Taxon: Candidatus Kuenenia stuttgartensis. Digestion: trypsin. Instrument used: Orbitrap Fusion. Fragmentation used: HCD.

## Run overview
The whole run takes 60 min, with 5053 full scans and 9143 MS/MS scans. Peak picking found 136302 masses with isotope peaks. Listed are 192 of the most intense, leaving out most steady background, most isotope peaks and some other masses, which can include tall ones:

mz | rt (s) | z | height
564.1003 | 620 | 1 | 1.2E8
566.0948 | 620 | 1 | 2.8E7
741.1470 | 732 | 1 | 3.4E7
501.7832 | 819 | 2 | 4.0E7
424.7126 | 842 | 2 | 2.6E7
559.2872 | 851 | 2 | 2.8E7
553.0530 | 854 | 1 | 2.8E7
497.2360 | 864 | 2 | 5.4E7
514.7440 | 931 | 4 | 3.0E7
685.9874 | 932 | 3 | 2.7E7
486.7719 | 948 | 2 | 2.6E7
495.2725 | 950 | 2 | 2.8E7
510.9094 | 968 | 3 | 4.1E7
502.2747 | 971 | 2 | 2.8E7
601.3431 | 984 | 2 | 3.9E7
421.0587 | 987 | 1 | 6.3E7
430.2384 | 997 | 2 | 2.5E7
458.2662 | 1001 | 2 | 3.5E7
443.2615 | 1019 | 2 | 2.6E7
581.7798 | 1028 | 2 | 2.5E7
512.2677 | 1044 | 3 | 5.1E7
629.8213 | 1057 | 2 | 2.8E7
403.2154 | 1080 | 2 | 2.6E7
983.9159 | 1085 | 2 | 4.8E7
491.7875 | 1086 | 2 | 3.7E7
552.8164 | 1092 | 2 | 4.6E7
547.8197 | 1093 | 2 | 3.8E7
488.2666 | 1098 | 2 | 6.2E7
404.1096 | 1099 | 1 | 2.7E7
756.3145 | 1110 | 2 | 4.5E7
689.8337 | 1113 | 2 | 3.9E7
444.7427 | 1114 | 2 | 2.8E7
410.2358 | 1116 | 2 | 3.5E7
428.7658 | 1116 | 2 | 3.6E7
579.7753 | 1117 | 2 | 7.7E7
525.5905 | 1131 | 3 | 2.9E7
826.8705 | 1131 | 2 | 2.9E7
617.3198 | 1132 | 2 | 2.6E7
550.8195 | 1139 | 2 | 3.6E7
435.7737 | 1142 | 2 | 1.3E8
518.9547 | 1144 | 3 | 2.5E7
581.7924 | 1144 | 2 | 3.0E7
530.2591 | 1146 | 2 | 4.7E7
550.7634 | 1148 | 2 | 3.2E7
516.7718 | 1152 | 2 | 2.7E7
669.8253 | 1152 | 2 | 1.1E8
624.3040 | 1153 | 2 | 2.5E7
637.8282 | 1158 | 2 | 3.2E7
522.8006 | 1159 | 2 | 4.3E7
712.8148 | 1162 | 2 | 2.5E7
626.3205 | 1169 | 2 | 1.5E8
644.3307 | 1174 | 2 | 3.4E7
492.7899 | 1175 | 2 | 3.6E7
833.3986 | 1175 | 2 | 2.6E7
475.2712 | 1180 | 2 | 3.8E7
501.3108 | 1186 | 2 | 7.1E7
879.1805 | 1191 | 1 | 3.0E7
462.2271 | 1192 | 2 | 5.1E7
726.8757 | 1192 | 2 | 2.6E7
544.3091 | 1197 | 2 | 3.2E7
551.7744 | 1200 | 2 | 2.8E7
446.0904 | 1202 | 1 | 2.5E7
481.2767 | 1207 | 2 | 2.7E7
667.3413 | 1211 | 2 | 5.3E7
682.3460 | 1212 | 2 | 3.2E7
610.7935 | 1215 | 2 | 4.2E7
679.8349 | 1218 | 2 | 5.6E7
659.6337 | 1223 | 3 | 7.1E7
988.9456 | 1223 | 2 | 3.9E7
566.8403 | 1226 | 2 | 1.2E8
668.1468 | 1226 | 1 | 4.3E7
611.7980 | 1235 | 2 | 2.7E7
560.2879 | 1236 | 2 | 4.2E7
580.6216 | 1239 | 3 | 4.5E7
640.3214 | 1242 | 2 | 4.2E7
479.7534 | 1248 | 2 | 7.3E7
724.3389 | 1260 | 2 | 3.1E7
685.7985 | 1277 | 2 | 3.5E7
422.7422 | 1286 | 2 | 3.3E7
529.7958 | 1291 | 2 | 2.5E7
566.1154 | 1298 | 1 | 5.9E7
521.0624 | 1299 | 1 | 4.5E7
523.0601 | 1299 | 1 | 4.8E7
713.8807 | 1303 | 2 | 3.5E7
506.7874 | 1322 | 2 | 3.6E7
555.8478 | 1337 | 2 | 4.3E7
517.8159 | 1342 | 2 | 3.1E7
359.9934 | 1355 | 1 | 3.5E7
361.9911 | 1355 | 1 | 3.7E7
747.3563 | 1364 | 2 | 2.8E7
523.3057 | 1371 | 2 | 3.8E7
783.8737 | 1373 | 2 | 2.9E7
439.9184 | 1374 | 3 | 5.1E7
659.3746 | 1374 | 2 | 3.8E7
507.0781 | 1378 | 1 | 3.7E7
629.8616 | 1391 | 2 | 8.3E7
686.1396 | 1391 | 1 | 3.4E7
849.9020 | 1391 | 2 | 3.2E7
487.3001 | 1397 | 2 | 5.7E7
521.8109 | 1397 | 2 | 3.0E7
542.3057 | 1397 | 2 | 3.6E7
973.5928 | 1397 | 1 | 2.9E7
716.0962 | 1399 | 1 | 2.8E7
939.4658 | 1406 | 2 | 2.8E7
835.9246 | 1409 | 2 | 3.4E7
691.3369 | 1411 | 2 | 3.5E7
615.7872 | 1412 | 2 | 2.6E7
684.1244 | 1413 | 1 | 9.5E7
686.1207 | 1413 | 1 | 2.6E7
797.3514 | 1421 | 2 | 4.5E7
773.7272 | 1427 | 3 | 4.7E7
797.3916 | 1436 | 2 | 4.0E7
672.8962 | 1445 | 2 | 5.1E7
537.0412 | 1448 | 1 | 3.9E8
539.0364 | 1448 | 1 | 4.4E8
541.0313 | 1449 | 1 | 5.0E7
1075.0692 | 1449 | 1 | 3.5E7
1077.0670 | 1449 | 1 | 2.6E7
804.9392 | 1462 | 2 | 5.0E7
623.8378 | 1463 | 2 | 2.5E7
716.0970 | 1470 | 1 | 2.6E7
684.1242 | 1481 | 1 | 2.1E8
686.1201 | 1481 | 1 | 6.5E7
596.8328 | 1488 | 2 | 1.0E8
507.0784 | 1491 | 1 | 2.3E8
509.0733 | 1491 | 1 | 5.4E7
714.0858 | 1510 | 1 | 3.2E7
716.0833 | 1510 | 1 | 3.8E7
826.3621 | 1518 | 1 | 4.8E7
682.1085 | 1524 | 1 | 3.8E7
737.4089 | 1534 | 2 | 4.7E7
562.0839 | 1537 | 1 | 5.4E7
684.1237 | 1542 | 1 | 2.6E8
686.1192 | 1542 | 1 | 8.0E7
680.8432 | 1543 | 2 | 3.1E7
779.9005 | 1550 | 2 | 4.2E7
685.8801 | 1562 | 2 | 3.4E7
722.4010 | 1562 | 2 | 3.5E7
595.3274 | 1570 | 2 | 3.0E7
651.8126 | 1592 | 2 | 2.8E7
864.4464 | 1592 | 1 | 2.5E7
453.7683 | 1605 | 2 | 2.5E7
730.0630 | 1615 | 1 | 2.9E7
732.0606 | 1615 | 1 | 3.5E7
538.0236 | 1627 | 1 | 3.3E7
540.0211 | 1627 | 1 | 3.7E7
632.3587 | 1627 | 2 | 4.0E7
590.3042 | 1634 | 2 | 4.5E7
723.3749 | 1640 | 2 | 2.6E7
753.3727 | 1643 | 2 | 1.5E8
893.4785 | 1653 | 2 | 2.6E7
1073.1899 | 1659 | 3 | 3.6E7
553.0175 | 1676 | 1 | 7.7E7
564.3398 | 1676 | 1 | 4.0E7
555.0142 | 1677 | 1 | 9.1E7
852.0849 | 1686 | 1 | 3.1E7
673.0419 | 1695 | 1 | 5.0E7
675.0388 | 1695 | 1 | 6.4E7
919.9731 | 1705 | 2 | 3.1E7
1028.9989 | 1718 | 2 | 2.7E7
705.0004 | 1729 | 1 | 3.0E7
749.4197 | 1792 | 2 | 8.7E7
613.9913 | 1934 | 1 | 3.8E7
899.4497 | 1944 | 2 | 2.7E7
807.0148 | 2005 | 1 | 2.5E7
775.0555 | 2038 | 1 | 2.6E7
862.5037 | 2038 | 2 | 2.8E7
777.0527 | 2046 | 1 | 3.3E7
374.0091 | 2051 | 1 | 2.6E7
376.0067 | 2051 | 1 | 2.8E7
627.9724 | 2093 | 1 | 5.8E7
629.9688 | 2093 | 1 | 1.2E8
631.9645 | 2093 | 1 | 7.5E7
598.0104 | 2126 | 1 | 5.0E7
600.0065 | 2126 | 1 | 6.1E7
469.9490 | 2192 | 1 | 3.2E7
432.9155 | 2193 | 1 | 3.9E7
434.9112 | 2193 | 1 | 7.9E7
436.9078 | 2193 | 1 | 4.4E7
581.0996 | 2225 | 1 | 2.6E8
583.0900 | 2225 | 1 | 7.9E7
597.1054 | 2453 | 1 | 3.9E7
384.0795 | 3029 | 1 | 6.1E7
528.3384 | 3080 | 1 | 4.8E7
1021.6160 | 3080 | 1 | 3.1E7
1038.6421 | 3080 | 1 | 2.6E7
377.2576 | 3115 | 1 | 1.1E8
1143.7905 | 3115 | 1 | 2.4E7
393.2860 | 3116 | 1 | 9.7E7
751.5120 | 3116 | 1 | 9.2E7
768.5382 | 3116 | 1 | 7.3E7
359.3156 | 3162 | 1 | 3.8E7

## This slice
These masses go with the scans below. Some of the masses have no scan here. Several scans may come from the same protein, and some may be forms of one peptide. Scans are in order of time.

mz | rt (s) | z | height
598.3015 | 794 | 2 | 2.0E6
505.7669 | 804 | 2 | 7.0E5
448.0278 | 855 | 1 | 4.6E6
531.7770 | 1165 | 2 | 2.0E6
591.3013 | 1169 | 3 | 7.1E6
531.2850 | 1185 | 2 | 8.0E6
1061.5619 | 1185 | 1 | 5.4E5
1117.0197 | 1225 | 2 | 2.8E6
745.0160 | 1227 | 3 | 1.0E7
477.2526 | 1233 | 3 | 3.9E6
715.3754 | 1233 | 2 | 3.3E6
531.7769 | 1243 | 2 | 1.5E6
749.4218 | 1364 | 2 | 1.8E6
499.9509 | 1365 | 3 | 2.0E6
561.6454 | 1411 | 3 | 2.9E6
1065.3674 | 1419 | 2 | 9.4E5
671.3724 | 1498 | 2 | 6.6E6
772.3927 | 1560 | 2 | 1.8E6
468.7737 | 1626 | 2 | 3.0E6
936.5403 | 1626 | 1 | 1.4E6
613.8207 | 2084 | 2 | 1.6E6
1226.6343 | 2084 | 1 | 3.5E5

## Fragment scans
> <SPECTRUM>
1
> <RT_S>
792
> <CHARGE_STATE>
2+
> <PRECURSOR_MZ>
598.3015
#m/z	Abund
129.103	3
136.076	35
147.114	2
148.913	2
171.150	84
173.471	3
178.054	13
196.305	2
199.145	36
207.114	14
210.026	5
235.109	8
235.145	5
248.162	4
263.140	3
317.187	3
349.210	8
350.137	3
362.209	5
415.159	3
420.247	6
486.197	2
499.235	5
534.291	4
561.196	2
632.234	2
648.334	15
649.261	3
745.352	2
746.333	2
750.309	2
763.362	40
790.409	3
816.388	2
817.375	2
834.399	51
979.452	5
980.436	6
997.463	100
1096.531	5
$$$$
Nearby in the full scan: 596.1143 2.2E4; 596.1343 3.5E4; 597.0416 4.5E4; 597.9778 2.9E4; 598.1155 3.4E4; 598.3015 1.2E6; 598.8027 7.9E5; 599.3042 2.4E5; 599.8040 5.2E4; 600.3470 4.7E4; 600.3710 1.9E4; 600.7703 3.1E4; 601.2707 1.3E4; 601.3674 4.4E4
Assignments: 147.114 = y1 +K | 248.162 = y2 +T | 349.210 = y3 +T | 420.247 = y4 +A | 534.291 = y5 +N | 648.334 = y6 +N | 763.362 = y7 +D | 834.399 = y8 +A | 997.463 = y9 +Y | 499.235 = y9++ | 1096.531 = y10 +V | 199.145 = b2 +VV | 362.209 = b3 +Y | 129.103 = y1-H2O | 745.352 = y7-H2O | 746.333 = y7-NH3 | 816.388 = y8-H2O | 817.375 = y8-NH3 | 979.452 = y9-H2O | 980.436 = y9-NH3 | 171.150 = a2 | 207.114 = int(YA-CO) | 235.109 = int(YA) | 235.145 = int(VY-CO) | 263.140 = int(VY) | 350.137 = int(YAD) | 415.159 = int(ADNN) | 136.076 = imm(Y)
Shortlist:
1. VVYADNNATTK, very strong, 99%
Protein: Cysteine desulfurase (nifS, Q1Q2D8, Kuenenia stuttgartiensis)

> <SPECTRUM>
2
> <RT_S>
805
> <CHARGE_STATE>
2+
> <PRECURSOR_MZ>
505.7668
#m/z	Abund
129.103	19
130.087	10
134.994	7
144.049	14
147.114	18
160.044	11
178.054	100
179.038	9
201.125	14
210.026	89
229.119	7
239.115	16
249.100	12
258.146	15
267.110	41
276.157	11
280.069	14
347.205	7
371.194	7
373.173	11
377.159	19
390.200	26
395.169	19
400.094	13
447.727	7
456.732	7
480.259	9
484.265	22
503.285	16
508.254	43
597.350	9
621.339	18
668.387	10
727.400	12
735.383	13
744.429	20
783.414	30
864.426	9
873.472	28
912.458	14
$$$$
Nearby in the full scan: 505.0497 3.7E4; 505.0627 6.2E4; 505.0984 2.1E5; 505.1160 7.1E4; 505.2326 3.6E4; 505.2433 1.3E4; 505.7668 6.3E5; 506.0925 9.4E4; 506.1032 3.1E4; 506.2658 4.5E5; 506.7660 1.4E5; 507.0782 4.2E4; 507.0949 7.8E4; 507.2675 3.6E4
Assignments: 147.114 = y1 +K | 276.157 = y2 +E | 390.200 = y3 +N | 503.285 = y4 +I | 744.429 = y6 +QI | 873.472 = y7 +E | 267.110 = b2 +HE | 395.169 = b3 +Q | 508.254 = b4 +I | 621.339 = b5 +I | 735.383 = b6 +N | 864.426 = b7 +E | 129.103 = y1-H2O | 130.087 = y1-NH3 | 258.146 = y2-H2O | 373.173 = y3-NH3 | 727.400 = y6-NH3 | 249.100 = b2-H2O | 377.159 = b3-H2O | 239.115 = a2 | 480.259 = a4 | 371.194 = int(EQI)
Shortlist:
1. HEQIINEK, very strong, 99%
Protein: RNA-free ribonuclease P (KSMBR1_0658, A0A2C9CBU3, Kuenenia stuttgartiensis)
Likely co-fragmented peptide: VEDALHATR [z=2] - 229.119 = b2 | 347.205 = y3 | 484.265 = y4 | 597.350 = y5 | 668.387 = y6 | 783.414 = y7 | 912.458 = y8

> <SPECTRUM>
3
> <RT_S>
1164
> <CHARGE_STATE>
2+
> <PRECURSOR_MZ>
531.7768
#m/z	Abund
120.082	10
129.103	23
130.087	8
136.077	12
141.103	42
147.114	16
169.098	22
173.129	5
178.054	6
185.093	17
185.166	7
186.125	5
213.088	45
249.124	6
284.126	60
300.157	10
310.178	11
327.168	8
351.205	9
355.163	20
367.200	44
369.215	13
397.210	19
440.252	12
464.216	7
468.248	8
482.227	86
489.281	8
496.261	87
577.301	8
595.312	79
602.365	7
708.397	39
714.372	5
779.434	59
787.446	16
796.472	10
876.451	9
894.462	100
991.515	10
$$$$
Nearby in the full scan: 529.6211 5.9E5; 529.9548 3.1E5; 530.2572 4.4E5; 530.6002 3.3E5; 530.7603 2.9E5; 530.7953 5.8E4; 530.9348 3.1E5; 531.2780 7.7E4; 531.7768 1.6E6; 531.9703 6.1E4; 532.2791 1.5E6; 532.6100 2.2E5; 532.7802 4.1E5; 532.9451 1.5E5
Assignments: 147.114 = y1 +K | 310.178 = y2 +Y | 367.200 = y3 +G | 482.227 = y4 +N(+0.98) | 595.312 = y5 +I | 708.397 = y6 +I | 779.434 = y7 +A | 894.462 = y8 +D | 991.515 = y9 +P | 496.261 = y9++ | 169.098 = b2 +AP | 284.126 = b3 +D | 355.163 = b4 +A | 468.248 = b5 +I | 129.103 = y1-H2O | 130.087 = y1-NH3 | 464.216 = y4-H2O | 876.451 = y8-H2O | 141.103 = a2 | 327.168 = a4 | 440.252 = a5 | 185.093 = int(PD-CO) | 213.088 = int(PD) | 300.157 = int(DAI) | 397.210 = int(PDAI) | 136.077 = imm(Y)
Shortlist:
1. APDAIIN(+0.98)GYK, very strong, 99%
Protein: Cysteine desulfurase (nifS, Q1Q2D8, Kuenenia stuttgartiensis)

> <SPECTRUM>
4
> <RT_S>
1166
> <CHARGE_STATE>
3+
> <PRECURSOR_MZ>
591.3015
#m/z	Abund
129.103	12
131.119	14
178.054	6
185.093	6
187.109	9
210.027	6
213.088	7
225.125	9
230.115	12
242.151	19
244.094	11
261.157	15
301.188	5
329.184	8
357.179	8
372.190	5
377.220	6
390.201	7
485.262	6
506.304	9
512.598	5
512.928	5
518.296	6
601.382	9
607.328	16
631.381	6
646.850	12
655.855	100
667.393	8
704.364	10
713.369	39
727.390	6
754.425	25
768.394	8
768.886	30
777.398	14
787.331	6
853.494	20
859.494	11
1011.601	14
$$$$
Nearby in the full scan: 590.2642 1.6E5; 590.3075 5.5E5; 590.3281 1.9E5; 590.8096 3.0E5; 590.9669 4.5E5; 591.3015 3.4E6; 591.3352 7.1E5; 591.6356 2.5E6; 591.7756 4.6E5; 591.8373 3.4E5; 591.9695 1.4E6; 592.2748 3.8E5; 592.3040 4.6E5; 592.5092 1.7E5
Assignments: 601.382 = y5 | 1011.601 = y9 | 506.304 = y9++ | 727.390 = y13++ | 485.262 = y13+++ | 129.103 = y1-H2O | 213.088 = b2-H2O
Shortlist:
1. ETSPDTEPEAIANLRK picked at isotope +1, weak, 60%
2. anything else, weak, 40%
Protein: RNA-free ribonuclease P (KSMBR1_0658, A0A2C9CBU3, Kuenenia stuttgartiensis), if the peptide is right

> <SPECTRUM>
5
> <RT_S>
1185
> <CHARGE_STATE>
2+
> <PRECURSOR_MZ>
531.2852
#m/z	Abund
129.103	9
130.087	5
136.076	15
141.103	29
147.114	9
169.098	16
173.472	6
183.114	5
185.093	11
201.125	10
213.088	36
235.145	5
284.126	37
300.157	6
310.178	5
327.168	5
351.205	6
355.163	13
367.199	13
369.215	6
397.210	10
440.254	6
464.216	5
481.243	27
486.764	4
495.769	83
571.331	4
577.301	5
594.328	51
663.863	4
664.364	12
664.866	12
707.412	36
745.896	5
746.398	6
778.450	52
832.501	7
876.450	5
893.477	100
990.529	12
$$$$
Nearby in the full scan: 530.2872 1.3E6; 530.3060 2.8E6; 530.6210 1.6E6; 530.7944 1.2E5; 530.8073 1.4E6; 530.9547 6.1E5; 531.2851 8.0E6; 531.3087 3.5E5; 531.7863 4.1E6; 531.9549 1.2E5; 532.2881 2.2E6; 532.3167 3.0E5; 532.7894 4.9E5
Compared with scan 3, the neutral mass is about 0.98 Da lighter. Shared peaks include that scan's b2, b3, b4, y1, y2 and y3. Shifted by that mass: scan 3's y4 to 481.243, y5 to 594.328, y6 to 707.412, y7 to 778.450, y8 to 893.477.
Assignments: 147.114 = y1 +K | 310.178 = y2 +Y | 367.199 = y3 +G | 481.243 = y4 +N | 594.328 = y5 +I | 707.412 = y6 +I | 778.450 = y7 +A | 893.477 = y8 +D | 990.529 = y9 +P | 495.769 = y9++ | 169.098 = b2 +AP | 284.126 = b3 +D | 355.163 = b4 +A | 129.103 = y1-H2O | 130.087 = y1-NH3 | 464.216 = y4-NH3 | 577.301 = y5-NH3 | 876.450 = y8-NH3 | 486.764 = y9-H2O++ | 141.103 = a2 | 327.168 = a4 | 185.093 = int(PD-CO) | 213.088 = int(PD) | 300.157 = int(DAI) | 397.210 = int(PDAI) | 136.076 = imm(Y)
Shortlist:
1. APDAIINGYK, very strong, 99%
Protein: Cysteine desulfurase (nifS, Q1Q2D8, Kuenenia stuttgartiensis)

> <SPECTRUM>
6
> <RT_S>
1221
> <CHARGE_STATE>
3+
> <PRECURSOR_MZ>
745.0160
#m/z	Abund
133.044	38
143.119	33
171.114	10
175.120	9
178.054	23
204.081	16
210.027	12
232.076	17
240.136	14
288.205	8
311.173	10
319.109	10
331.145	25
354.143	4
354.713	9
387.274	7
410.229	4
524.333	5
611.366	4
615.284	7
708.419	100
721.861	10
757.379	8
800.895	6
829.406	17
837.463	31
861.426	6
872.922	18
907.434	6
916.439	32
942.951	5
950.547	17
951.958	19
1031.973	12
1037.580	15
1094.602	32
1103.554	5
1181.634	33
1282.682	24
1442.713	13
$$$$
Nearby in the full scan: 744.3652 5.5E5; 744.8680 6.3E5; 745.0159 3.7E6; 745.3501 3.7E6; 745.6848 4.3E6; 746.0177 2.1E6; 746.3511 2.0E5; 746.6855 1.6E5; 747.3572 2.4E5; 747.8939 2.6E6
Assignments: 175.120 = y1 +R | 288.205 = y2 +L | 387.274 = y3 +V | 524.333 = y4 +H | 611.366 = y5 +S | 708.419 = y6 +P | 354.713 = y6++ | 837.463 = y7 +E | 950.547 = y8 +L | 1037.580 = y9 +S | 1094.602 = y10 +G | 1181.634 = y11 +S | 1282.682 = y12 +T | 1442.713 = y13 +C(+57.02) | 721.861 = y13++ | 757.379 = y14++ +A | 800.895 = y15++ +S | 829.406 = y16++ +G | 872.922 = y17++ +S | 916.439 = y18++ +S | 951.958 = y19++ +A | 1031.973 = y20++ +C(+57.02) | 171.114 = b2 +GI | 331.145 = b3 +C(+57.02) | 410.229 = y7-H2O++ | 907.434 = y18-H2O++ | 942.951 = y19-H2O++ | 143.119 = a2 | 204.081 = int(C(+57.02)A-CO) | 232.076 = int(C(+57.02)A) | 319.109 = int(C(+57.02)AS) | 133.044 = imm(C(cam))
Shortlist:
1. GIC(+57.02)ASSGSAC(+57.02)TSGSLEPSHVLR, very strong, 99%
Protein: Cysteine desulfurase (nifS, Q1Q2D8, Kuenenia stuttgartiensis)

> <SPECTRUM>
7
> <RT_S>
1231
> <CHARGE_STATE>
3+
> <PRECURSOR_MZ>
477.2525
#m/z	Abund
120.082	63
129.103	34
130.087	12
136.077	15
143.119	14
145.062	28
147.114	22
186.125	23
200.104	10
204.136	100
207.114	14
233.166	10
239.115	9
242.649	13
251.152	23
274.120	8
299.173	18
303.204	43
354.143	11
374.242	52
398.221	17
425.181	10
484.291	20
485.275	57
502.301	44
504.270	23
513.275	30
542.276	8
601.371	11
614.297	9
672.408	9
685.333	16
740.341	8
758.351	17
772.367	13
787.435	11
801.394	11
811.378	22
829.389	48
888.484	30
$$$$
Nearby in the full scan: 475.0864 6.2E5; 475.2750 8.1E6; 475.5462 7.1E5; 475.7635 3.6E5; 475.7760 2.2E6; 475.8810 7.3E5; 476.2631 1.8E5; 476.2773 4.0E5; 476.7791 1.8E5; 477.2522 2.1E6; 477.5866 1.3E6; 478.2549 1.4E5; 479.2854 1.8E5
Assignments: 147.114 = y1 +K | 204.136 = y2 +G | 303.204 = y3 +V | 374.242 = y4 +A | 502.301 = y5 +Q | 601.371 = y6 +V | 672.408 = y7 +A | 787.435 = y8 +D | 888.484 = y9 +T | 513.275 = y10++ +H | 145.062 = b2 +GS | 542.276 = b5 +FLH | 758.351 = b7 +TD | 829.389 = b8 +A | 129.103 = y1-H2O | 130.087 = y1-NH3 | 186.125 = y2-H2O | 485.275 = y5-NH3 | 504.270 = y10-H2O++ | 274.120 = b3-H2O | 740.341 = b7-H2O | 811.378 = b8-H2O | 801.394 = a8 | 200.104 = int(QA) | 239.115 = int(HT) | 251.152 = int(LH) | 299.173 = int(AVQ) | 354.143 = int(HTD) | 398.221 = int(FLH) | 425.181 = int(HTDA) | 120.082 = imm(F)
Shortlist:
1. GSFLHTDAVQAVGK, very strong, 99%
Protein: Cysteine desulfurase (nifS, Q1Q2D8, Kuenenia stuttgartiensis)

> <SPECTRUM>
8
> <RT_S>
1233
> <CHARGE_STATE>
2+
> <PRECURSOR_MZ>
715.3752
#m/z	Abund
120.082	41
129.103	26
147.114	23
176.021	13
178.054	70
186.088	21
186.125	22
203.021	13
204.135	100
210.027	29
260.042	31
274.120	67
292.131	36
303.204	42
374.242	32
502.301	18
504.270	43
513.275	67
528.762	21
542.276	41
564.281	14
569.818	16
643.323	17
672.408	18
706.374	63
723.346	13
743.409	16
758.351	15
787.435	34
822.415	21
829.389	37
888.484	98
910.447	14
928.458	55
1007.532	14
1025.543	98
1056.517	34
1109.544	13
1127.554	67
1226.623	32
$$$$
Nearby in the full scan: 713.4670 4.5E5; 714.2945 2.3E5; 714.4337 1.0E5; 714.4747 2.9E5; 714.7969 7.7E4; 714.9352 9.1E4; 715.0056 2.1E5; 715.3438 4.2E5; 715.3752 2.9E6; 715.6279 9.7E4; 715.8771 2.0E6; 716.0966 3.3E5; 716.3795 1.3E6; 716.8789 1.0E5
Same neutral mass as scan 7, in a different charge state and at about the same time. Shared peaks include scan 7's y2, y3, y4, y5, y7, y8, y9 and y10++.
Assignments: 147.114 = y1 +K | 204.135 = y2 +G | 303.204 = y3 +V | 374.242 = y4 +A | 502.301 = y5 +Q | 672.408 = y7 +AV | 787.435 = y8 +D | 888.484 = y9 +T | 1025.543 = y10 +H | 513.275 = y10++ | 569.818 = y11++ +L | 292.131 = b3 +GSF | 542.276 = b5 +LH | 643.323 = b6 +T | 758.351 = b7 +D | 829.389 = b8 +A | 928.458 = b9 +V | 1056.517 = b10 +Q | 528.762 = b10++ | 1127.554 = b11 +A | 564.281 = b11++ | 1226.623 = b12 +V | 129.103 = y1-H2O | 186.125 = y2-H2O | 1007.532 = y10-H2O | 504.270 = y10-H2O++ | 274.120 = b3-H2O | 910.447 = b9-H2O | 1109.544 = b11-H2O | 706.374 = precursor-H2O++ | 120.082 = imm(F)
Shortlist:
1. GSFLHTDAVQAVGK, very strong, 99%
Protein: Cysteine desulfurase (nifS, Q1Q2D8, Kuenenia stuttgartiensis)

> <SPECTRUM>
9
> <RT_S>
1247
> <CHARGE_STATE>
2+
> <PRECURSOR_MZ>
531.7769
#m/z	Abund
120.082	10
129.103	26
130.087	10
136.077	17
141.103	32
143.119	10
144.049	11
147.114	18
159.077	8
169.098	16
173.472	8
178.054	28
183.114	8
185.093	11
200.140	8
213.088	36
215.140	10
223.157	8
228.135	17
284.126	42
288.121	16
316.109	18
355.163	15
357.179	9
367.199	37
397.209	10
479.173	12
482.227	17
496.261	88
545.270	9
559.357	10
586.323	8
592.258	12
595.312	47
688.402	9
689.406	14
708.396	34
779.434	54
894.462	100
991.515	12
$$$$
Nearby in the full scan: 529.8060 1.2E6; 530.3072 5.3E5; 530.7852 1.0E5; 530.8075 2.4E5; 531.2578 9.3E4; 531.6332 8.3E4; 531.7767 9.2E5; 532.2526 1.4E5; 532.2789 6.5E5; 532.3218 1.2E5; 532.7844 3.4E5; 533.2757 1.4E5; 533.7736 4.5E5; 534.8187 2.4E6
Same precursor as scan 3. The peaks in common include scan 3's y3, y4, y5, y6, y7, y8, y9 and y9++.
Assignments: 147.114 = y1 +K | 367.199 = y3 +GY | 482.227 = y4 +N(+0.98) | 595.312 = y5 +I | 708.396 = y6 +I | 779.434 = y7 +A | 894.462 = y8 +D | 991.515 = y9 +P | 496.261 = y9++ | 169.098 = b2 +AP | 284.126 = b3 +D | 355.163 = b4 +A | 129.103 = y1-H2O | 130.087 = y1-NH3 | 141.103 = a2 | 185.093 = int(PD-CO) | 213.088 = int(PD) | 397.209 = int(PDAI) | 136.077 = imm(Y)
Shortlist:
1. APDAIIN(+0.98)GYK, very strong, 99%
Protein: Cysteine desulfurase (nifS, Q1Q2D8, Kuenenia stuttgartiensis)

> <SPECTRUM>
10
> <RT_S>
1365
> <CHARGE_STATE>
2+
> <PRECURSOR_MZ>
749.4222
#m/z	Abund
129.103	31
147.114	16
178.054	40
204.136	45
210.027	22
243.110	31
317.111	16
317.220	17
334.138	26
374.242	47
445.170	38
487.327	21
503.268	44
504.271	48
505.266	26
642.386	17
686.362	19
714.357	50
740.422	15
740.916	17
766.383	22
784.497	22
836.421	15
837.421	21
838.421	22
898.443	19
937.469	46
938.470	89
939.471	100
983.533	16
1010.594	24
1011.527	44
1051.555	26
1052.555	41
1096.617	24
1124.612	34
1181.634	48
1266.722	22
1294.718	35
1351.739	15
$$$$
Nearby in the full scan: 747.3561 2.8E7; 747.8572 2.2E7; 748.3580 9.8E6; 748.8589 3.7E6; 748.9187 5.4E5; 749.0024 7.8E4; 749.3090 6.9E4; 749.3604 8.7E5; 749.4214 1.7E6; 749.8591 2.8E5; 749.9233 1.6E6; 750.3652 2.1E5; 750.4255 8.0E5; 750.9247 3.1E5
Assignments: 147.114 = y1 +K | 204.136 = y2 +G | 317.220 = y3 +L | 374.242 = y4 +G | 487.327 = y5 +I | 784.497 = y8 +PSI | 714.357 = b7 | 898.443 = b9 +PS | 1011.527 = b10 +I | 1124.612 = b11 +I | 1181.634 = b12 +G | 1294.718 = b13 +L | 1351.739 = b14 +G | 129.103 = y1-H2O | 1266.722 = y13-H2O | 686.362 = a7 | 983.533 = a10 | 1096.617 = a11 | 740.422 = precursor-H2O++ | 740.916 = precursor-NH3++
Shortlist:
1. RGGTENVPSIIGLGK, very strong, 99%
Protein: Cysteine desulfurase (nifS, Q1Q2D8, Kuenenia stuttgartiensis)

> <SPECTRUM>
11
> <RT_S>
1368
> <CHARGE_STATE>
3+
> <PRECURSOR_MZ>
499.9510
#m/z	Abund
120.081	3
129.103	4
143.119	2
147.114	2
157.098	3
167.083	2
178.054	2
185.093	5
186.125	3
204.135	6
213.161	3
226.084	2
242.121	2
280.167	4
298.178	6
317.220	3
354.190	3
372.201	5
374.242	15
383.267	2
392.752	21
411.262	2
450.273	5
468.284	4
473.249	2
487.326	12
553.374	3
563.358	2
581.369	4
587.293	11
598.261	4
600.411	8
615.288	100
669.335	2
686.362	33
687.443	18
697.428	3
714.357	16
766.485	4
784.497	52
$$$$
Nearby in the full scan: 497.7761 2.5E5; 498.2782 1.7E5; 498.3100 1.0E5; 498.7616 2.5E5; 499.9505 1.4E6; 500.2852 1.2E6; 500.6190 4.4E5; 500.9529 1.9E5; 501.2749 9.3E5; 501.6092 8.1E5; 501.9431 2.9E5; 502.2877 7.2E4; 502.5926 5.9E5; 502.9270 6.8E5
The same neutral mass as scan 10, in a different charge state and at about the same time. Shared peaks include scan 10's b7, y1, y2, y3, y4, y5 and y8.
Assignments: 147.114 = y1 +K | 204.135 = y2 +G | 317.220 = y3 +L | 374.242 = y4 +G | 487.326 = y5 +I | 600.411 = y6 +I | 687.443 = y7 +S | 784.497 = y8 +P | 392.752 = y8++ | 372.201 = b4 | 615.288 = b6 +EN | 714.357 = b7 +V | 129.103 = y1-H2O | 186.125 = y2-H2O | 766.485 = y8-H2O | 354.190 = b4-H2O | 242.121 = b5-H2O++ | 598.261 = b6-NH3 | 587.293 = a6 | 686.362 = a7 | 157.098 = int(PS-CO) | 167.083 = int(PS-H2O) | 185.093 = int(PS) | 280.167 = int(PSI-H2O) | 298.178 = int(PSI) | 411.262 = int(PSII) | 468.284 = int(PSIIG) | 581.369 = int(PSIIGL)
Shortlist:
1. RGGTENVPSIIGLGK, very strong, 99%
Protein: Cysteine desulfurase (nifS, Q1Q2D8, Kuenenia stuttgartiensis)

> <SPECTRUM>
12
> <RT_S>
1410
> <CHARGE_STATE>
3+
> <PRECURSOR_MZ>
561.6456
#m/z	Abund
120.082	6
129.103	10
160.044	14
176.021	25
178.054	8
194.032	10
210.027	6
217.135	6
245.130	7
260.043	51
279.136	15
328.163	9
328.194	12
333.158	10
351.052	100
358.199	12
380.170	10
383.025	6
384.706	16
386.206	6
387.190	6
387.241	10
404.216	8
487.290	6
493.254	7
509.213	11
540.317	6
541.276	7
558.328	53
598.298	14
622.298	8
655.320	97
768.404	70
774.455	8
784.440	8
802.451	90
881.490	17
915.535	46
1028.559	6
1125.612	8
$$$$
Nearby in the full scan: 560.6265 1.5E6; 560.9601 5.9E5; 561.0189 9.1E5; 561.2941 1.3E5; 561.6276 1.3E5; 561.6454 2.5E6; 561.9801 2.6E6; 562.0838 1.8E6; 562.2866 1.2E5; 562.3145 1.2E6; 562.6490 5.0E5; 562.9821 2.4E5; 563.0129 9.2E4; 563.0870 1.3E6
Assignments: 404.216 = y3 +QEK | 541.276 = y4 +H | 598.298 = y5 +G | 655.320 = y6 +G | 328.163 = y6++ | 768.404 = y7 +I | 384.706 = y7++ | 881.490 = y8 +I | 1028.559 = y9 +F | 1125.612 = y10 +P | 487.290 = b5 | 558.328 = b6 +A | 328.194 = b7++ +P | 802.451 = b8 +F | 915.535 = b9 +I | 129.103 = y1-H2O | 386.206 = y3-H2O | 387.190 = y3-NH3 | 540.317 = b6-H2O | 784.440 = b8-H2O | 774.455 = a8 | 217.135 = int(PF-CO) | 245.130 = int(PF) | 380.170 = int(GGHQ) | 120.082 = imm(F)
Shortlist:
1. KGTSIAPFIIGGHQEK, very strong, 99%
Protein: Cysteine desulfurase (nifS, Q1Q2D8, Kuenenia stuttgartiensis)

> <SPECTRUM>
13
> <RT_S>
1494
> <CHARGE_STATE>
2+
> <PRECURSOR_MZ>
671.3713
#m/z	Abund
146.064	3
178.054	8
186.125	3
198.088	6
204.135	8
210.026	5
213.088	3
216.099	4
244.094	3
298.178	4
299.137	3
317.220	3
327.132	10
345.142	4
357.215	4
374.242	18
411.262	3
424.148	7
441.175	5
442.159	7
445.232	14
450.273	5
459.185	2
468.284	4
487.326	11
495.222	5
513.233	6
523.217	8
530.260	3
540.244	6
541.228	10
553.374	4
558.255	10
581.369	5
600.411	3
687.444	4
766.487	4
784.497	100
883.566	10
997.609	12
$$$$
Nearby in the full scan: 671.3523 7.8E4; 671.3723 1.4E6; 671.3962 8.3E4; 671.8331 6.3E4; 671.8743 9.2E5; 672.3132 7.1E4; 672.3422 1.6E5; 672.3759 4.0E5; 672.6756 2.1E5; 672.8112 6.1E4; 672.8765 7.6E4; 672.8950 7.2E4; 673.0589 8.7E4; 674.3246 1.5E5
Against scan 10, the neutral mass is about 156.10 Da lighter. Recurring here: scan 10's y2, y3, y4, y5 and y8. Moved by the same mass: that scan's b7 to 558.255 (b6 here).
Assignments: 204.135 = y2 +GK | 317.220 = y3 +L | 374.242 = y4 +G | 487.326 = y5 +I | 600.411 = y6 +I | 687.444 = y7 +S | 784.497 = y8 +P | 883.566 = y9 +V | 997.609 = y10 +N | 216.099 = b3 +GGT | 345.142 = b4 +E | 459.185 = b5 +N | 558.255 = b6 +V | 186.125 = y2-H2O | 357.215 = y4-NH3 | 766.487 = y8-H2O | 198.088 = b3-H2O | 327.132 = b4-H2O | 441.175 = b5-H2O | 442.159 = b5-NH3 | 540.244 = b6-H2O | 541.228 = b6-NH3 | 530.260 = a6 | 244.094 = int(EN) | 298.178 = int(PSI) | 411.262 = int(PSII) | 468.284 = int(PSIIG) | 581.369 = int(PSIIGL)
Shortlist:
1. GGTENVPSIIGLGK, very strong, 99%
Protein: Cysteine desulfurase (nifS, Q1Q2D8, Kuenenia stuttgartiensis)

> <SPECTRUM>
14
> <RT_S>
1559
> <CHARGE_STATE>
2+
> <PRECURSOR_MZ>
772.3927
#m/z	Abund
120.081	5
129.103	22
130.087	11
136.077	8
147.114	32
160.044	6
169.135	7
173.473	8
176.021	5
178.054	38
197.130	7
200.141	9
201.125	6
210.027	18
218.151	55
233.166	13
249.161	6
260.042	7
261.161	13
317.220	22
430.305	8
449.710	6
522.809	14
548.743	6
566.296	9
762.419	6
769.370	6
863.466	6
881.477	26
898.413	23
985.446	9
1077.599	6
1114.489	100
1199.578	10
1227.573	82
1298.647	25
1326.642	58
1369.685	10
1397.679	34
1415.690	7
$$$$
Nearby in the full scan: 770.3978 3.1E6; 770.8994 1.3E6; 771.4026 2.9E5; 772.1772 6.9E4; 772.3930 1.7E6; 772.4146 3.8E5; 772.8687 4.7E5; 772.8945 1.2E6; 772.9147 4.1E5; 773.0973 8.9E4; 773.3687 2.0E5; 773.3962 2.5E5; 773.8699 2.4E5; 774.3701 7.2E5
Assignments: 147.114 = y1 +K | 218.151 = y2 +A | 317.220 = y3 +V | 430.305 = y4 +I | 522.809 = y9++ | 769.370 = b6 | 898.413 = b7 +E | 449.710 = b7++ | 985.446 = b8 +S | 1114.489 = b9 +E | 1227.573 = b10 +I | 1326.642 = b11 +V | 1397.679 = b12 +A | 129.103 = y1-H2O | 130.087 = y1-NH3 | 200.141 = y2-H2O | 201.125 = y2-NH3 | 548.743 = b9-H2O++ | 197.130 = a2 | 1199.578 = a10 | 1298.647 = a11 | 1369.685 = a12
Shortlist:
1. (-17.03)-QLC(+57.02)DRLESEIVAK, very strong, 99%
Protein: Cysteine desulfurase (nifS, Q1Q2D8, Kuenenia stuttgartiensis)

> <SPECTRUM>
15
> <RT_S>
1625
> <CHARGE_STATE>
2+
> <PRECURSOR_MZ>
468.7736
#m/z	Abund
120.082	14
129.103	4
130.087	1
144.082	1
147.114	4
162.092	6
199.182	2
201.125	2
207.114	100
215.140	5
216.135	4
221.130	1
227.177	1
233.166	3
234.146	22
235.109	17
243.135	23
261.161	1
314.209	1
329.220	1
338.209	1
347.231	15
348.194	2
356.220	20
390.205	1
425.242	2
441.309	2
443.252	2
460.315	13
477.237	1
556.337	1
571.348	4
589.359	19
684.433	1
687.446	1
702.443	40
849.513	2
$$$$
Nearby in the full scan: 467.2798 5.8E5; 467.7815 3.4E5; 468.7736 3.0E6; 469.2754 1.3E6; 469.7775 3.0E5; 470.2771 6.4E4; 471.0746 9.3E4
Assignments: 147.114 = y1 +K | 234.146 = y2 +S | 347.231 = y3 +I | 460.315 = y4 +I | 589.359 = y5 +E | 702.443 = y6 +L | 849.513 = y7 +F | 235.109 = b2 +SF | 348.194 = b3 +L | 477.237 = b4 +E | 129.103 = y1-H2O | 130.087 = y1-NH3 | 216.135 = y2-H2O | 329.220 = y3-H2O | 571.348 = y5-H2O | 684.433 = y6-H2O | 207.114 = a2 | 199.182 = int(II-CO) | 201.125 = int(IS) | 215.140 = int(LE-CO) | 227.177 = int(II) | 233.166 = int(FL-CO) | 243.135 = int(LE) | 261.161 = int(FL) | 314.209 = int(IIS) | 338.209 = int(LEI-H2O) | 356.220 = int(LEI) | 390.205 = int(FLE) | 443.252 = int(EIIS) | 120.082 = imm(F)
Shortlist:
1. SFLEIISK, very strong, 99%
Protein: RNA-free ribonuclease P (KSMBR1_0658, A0A2C9CBU3, Kuenenia stuttgartiensis)

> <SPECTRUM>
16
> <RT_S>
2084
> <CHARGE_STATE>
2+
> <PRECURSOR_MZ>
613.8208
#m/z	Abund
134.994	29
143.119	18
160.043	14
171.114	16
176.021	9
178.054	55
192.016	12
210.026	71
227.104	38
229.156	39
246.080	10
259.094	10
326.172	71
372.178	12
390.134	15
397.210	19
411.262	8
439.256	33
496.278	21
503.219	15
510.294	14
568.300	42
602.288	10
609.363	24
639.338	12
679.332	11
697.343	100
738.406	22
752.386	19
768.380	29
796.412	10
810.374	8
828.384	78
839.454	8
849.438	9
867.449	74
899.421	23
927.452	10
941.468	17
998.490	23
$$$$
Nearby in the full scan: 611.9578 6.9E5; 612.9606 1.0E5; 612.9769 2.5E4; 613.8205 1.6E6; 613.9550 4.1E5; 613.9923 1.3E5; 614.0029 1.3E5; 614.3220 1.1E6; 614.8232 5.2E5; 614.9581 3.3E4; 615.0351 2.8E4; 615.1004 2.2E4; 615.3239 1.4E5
Assignments: 229.156 = y2 +LP | 171.114 = b2 +VA | 397.210 = b4 +PE | 496.278 = b5 +V | 609.363 = b6 +L | 738.406 = b7 +E | 867.449 = b8 +E | 998.490 = b9 +M | 941.468 = y8-H2O | 849.438 = b8-H2O | 143.119 = a2 | 839.454 = a8 | 326.172 = int(PEV) | 372.178 = int(LEE) | 390.134 = int(EEM) | 439.256 = int(PEVL) | 503.219 = int(LEEM) | 568.300 = int(PEVLE) | 697.343 = int(PEVLEE)
Shortlist:
1. VAPEVLEEMLP, very strong, 99%
Protein: Cysteine desulfurase (nifS, Q1Q2D8, Kuenenia stuttgartiensis)

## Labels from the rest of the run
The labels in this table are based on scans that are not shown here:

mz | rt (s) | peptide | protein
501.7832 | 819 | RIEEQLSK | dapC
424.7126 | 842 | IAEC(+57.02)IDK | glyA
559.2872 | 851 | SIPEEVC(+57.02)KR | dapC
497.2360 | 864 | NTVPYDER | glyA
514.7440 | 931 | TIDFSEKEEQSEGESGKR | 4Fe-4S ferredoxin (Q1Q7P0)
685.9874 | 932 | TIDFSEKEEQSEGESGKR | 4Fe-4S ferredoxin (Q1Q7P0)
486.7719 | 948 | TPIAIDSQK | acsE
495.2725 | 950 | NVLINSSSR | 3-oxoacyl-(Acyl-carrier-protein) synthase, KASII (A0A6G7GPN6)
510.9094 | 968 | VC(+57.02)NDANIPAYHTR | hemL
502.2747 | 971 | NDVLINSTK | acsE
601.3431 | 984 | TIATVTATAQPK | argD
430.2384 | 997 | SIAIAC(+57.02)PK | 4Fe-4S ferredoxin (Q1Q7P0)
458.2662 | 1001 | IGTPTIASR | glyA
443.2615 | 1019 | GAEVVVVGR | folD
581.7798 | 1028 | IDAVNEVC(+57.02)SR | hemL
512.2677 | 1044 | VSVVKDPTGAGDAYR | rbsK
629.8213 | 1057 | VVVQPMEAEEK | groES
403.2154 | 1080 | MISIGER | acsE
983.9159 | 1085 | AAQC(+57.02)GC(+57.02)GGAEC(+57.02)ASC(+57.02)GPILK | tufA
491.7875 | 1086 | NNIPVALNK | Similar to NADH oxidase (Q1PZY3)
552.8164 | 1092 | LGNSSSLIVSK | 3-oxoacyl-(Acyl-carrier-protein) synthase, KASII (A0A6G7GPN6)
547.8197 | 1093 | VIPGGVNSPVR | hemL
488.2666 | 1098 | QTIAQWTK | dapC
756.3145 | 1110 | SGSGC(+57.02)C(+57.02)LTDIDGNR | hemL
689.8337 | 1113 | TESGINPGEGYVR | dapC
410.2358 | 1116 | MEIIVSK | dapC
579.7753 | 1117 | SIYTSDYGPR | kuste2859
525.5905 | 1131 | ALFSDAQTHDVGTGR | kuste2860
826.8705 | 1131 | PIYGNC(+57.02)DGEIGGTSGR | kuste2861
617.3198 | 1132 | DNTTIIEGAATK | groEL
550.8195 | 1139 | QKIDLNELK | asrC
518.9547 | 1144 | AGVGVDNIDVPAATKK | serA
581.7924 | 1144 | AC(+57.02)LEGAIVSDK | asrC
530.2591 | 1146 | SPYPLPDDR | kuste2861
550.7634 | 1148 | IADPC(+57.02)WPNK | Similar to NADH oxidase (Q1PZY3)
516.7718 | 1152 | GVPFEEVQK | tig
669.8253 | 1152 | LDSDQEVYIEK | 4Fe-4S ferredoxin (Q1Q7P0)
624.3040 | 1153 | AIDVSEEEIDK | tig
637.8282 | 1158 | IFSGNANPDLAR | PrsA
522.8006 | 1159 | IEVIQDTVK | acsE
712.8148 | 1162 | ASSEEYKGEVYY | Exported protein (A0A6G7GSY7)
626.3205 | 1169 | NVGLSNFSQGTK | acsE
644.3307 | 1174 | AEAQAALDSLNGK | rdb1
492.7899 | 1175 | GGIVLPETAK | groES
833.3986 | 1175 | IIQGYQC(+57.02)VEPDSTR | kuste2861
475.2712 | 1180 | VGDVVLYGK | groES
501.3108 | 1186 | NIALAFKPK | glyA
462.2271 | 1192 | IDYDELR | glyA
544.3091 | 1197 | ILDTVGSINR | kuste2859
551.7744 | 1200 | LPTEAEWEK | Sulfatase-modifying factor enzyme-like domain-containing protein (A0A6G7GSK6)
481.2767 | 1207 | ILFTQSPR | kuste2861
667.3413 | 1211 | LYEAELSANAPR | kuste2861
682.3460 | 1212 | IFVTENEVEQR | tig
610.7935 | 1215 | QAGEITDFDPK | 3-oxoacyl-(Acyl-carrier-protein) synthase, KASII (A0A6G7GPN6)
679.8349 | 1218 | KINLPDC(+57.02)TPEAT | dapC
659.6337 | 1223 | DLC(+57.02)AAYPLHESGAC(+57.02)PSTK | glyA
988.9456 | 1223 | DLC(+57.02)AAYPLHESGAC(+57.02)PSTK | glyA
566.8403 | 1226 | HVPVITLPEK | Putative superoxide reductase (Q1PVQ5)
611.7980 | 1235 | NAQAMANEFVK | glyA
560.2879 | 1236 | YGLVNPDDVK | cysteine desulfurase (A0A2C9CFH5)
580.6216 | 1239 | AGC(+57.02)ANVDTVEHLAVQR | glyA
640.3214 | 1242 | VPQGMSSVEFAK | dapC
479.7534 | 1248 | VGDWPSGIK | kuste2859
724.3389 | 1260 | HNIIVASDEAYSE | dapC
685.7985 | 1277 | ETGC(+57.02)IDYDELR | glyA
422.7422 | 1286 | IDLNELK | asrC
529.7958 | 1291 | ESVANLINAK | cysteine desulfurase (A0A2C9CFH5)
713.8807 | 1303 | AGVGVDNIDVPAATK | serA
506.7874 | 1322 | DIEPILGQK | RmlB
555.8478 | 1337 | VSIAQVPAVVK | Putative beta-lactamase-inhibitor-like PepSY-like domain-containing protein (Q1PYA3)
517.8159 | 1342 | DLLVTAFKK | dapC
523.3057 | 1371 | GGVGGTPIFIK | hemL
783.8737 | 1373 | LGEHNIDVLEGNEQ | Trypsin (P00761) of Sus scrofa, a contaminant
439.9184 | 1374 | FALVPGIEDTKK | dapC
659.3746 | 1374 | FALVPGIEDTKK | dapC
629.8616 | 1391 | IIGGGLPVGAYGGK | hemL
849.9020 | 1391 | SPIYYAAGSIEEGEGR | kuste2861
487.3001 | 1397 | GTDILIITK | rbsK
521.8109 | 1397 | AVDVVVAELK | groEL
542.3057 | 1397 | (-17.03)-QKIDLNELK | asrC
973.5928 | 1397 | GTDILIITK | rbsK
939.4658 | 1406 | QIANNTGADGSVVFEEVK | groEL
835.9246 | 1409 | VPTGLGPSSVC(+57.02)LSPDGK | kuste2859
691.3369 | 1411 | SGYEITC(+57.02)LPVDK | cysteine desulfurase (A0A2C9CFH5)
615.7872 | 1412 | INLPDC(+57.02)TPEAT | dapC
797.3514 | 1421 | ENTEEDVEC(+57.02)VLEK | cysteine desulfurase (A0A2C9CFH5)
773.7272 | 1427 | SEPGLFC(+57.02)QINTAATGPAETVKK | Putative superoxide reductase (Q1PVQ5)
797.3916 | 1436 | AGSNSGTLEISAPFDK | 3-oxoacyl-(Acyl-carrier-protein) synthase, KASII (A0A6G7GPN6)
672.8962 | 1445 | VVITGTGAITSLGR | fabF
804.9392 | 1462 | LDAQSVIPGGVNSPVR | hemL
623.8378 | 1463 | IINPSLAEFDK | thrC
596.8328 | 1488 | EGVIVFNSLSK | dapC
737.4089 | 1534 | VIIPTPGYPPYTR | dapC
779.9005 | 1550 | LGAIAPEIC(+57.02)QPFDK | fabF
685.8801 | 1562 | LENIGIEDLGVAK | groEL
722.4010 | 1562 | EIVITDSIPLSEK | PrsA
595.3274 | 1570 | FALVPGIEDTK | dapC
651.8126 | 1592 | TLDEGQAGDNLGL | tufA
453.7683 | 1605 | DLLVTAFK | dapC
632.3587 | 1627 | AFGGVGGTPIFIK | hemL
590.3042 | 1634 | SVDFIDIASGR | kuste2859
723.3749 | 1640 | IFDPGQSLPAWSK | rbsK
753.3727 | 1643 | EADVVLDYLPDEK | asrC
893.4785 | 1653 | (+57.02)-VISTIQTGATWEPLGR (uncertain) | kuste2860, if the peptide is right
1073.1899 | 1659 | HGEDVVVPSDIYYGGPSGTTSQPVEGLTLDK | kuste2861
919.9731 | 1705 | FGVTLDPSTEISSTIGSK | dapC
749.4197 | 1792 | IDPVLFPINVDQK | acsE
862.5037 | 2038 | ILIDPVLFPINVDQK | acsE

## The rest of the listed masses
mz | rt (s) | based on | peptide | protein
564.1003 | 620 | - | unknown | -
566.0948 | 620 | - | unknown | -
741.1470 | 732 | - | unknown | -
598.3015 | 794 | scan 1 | VVYADNNATTK | nifS
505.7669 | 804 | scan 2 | HEQIINEK | RNA-free ribonuclease P (A0A2C9CBU3)
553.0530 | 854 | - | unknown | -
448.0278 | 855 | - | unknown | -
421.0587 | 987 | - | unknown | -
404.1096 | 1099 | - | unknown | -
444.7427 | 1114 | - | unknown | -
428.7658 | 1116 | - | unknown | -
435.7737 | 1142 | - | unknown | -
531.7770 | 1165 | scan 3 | APDAIIN(+0.98)GYK | nifS
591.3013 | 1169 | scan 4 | ETSPDTEPEAIANLRK picked at isotope +1 (uncertain) | RNA-free ribonuclease P (A0A2C9CBU3), if the peptide is right
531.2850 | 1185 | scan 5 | APDAIINGYK | nifS
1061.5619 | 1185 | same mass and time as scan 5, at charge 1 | APDAIINGYK | nifS
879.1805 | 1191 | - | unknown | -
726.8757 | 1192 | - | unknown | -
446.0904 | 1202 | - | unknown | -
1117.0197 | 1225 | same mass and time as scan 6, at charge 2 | GIC(+57.02)ASSGSAC(+57.02)TSGSLEPSHVLR | nifS
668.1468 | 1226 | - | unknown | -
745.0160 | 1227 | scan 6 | GIC(+57.02)ASSGSAC(+57.02)TSGSLEPSHVLR | nifS
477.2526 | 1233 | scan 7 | GSFLHTDAVQAVGK | nifS
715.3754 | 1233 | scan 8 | GSFLHTDAVQAVGK | nifS
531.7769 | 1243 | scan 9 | APDAIIN(+0.98)GYK | nifS
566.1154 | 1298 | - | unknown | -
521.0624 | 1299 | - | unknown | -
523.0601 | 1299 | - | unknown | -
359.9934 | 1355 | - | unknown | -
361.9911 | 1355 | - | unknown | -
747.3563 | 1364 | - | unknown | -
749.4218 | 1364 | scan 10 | RGGTENVPSIIGLGK | nifS
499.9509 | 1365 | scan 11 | RGGTENVPSIIGLGK | nifS
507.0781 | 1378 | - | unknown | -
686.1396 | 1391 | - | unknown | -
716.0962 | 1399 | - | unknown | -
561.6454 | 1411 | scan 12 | KGTSIAPFIIGGHQEK | nifS
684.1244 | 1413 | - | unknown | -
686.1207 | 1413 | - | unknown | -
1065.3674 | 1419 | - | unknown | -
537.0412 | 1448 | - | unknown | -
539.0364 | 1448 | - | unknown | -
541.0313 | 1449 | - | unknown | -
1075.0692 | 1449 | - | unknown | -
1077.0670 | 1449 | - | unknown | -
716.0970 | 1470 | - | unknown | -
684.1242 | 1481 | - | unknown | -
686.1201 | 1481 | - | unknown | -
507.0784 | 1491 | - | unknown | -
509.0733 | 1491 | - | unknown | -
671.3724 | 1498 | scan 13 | GGTENVPSIIGLGK | nifS
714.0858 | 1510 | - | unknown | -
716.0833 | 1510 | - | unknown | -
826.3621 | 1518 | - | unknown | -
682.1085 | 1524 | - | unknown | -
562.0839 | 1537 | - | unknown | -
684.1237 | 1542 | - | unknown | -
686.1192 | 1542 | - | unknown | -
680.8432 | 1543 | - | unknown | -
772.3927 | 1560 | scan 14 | (-17.03)-QLC(+57.02)DRLESEIVAK | nifS
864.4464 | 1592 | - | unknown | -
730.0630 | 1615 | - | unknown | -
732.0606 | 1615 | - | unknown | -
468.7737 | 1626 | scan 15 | SFLEIISK | RNA-free ribonuclease P (A0A2C9CBU3)
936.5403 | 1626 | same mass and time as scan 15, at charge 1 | SFLEIISK | RNA-free ribonuclease P (A0A2C9CBU3)
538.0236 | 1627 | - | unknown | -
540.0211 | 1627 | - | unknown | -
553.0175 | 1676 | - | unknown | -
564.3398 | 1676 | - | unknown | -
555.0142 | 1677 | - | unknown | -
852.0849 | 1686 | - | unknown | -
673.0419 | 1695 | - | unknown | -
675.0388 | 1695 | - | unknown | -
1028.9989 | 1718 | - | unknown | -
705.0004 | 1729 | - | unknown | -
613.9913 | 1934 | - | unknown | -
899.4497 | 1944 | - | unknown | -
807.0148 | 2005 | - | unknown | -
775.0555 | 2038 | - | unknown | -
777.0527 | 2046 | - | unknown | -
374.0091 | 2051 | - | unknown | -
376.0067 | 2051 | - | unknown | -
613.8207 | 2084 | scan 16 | VAPEVLEEMLP | nifS
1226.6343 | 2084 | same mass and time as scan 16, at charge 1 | VAPEVLEEMLP | nifS
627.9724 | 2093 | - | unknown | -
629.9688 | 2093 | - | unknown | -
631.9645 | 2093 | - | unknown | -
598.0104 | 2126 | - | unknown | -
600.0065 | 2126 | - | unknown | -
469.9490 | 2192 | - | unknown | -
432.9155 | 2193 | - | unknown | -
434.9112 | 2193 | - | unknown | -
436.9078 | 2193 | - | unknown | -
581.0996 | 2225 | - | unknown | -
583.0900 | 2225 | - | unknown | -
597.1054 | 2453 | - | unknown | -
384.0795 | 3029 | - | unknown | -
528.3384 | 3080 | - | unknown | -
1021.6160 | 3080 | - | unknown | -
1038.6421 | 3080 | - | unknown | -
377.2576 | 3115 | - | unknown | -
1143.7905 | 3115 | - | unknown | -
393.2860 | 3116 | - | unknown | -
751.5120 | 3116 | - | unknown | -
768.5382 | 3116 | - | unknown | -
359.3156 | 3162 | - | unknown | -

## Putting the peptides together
- Scans 1, 3, 5, 6, 7, 8, 9, 10, 11, 12, 13, 14 and 16: 9 peptides of Cysteine desulfurase (nifS, Q1Q2D8, Kuenenia stuttgartiensis). These scans cover residues 3-24, 169-182, 215-230, 233-247, 265-287 and 315-336 of its 397 residues.
- Scans 2 and 15: 2 peptides of RNA-free ribonuclease P (KSMBR1_0658, A0A2C9CBU3, Kuenenia stuttgartiensis). These scans cover residues 7-14 and 41-48 of its 202 residues. Scan 4 may belong here too.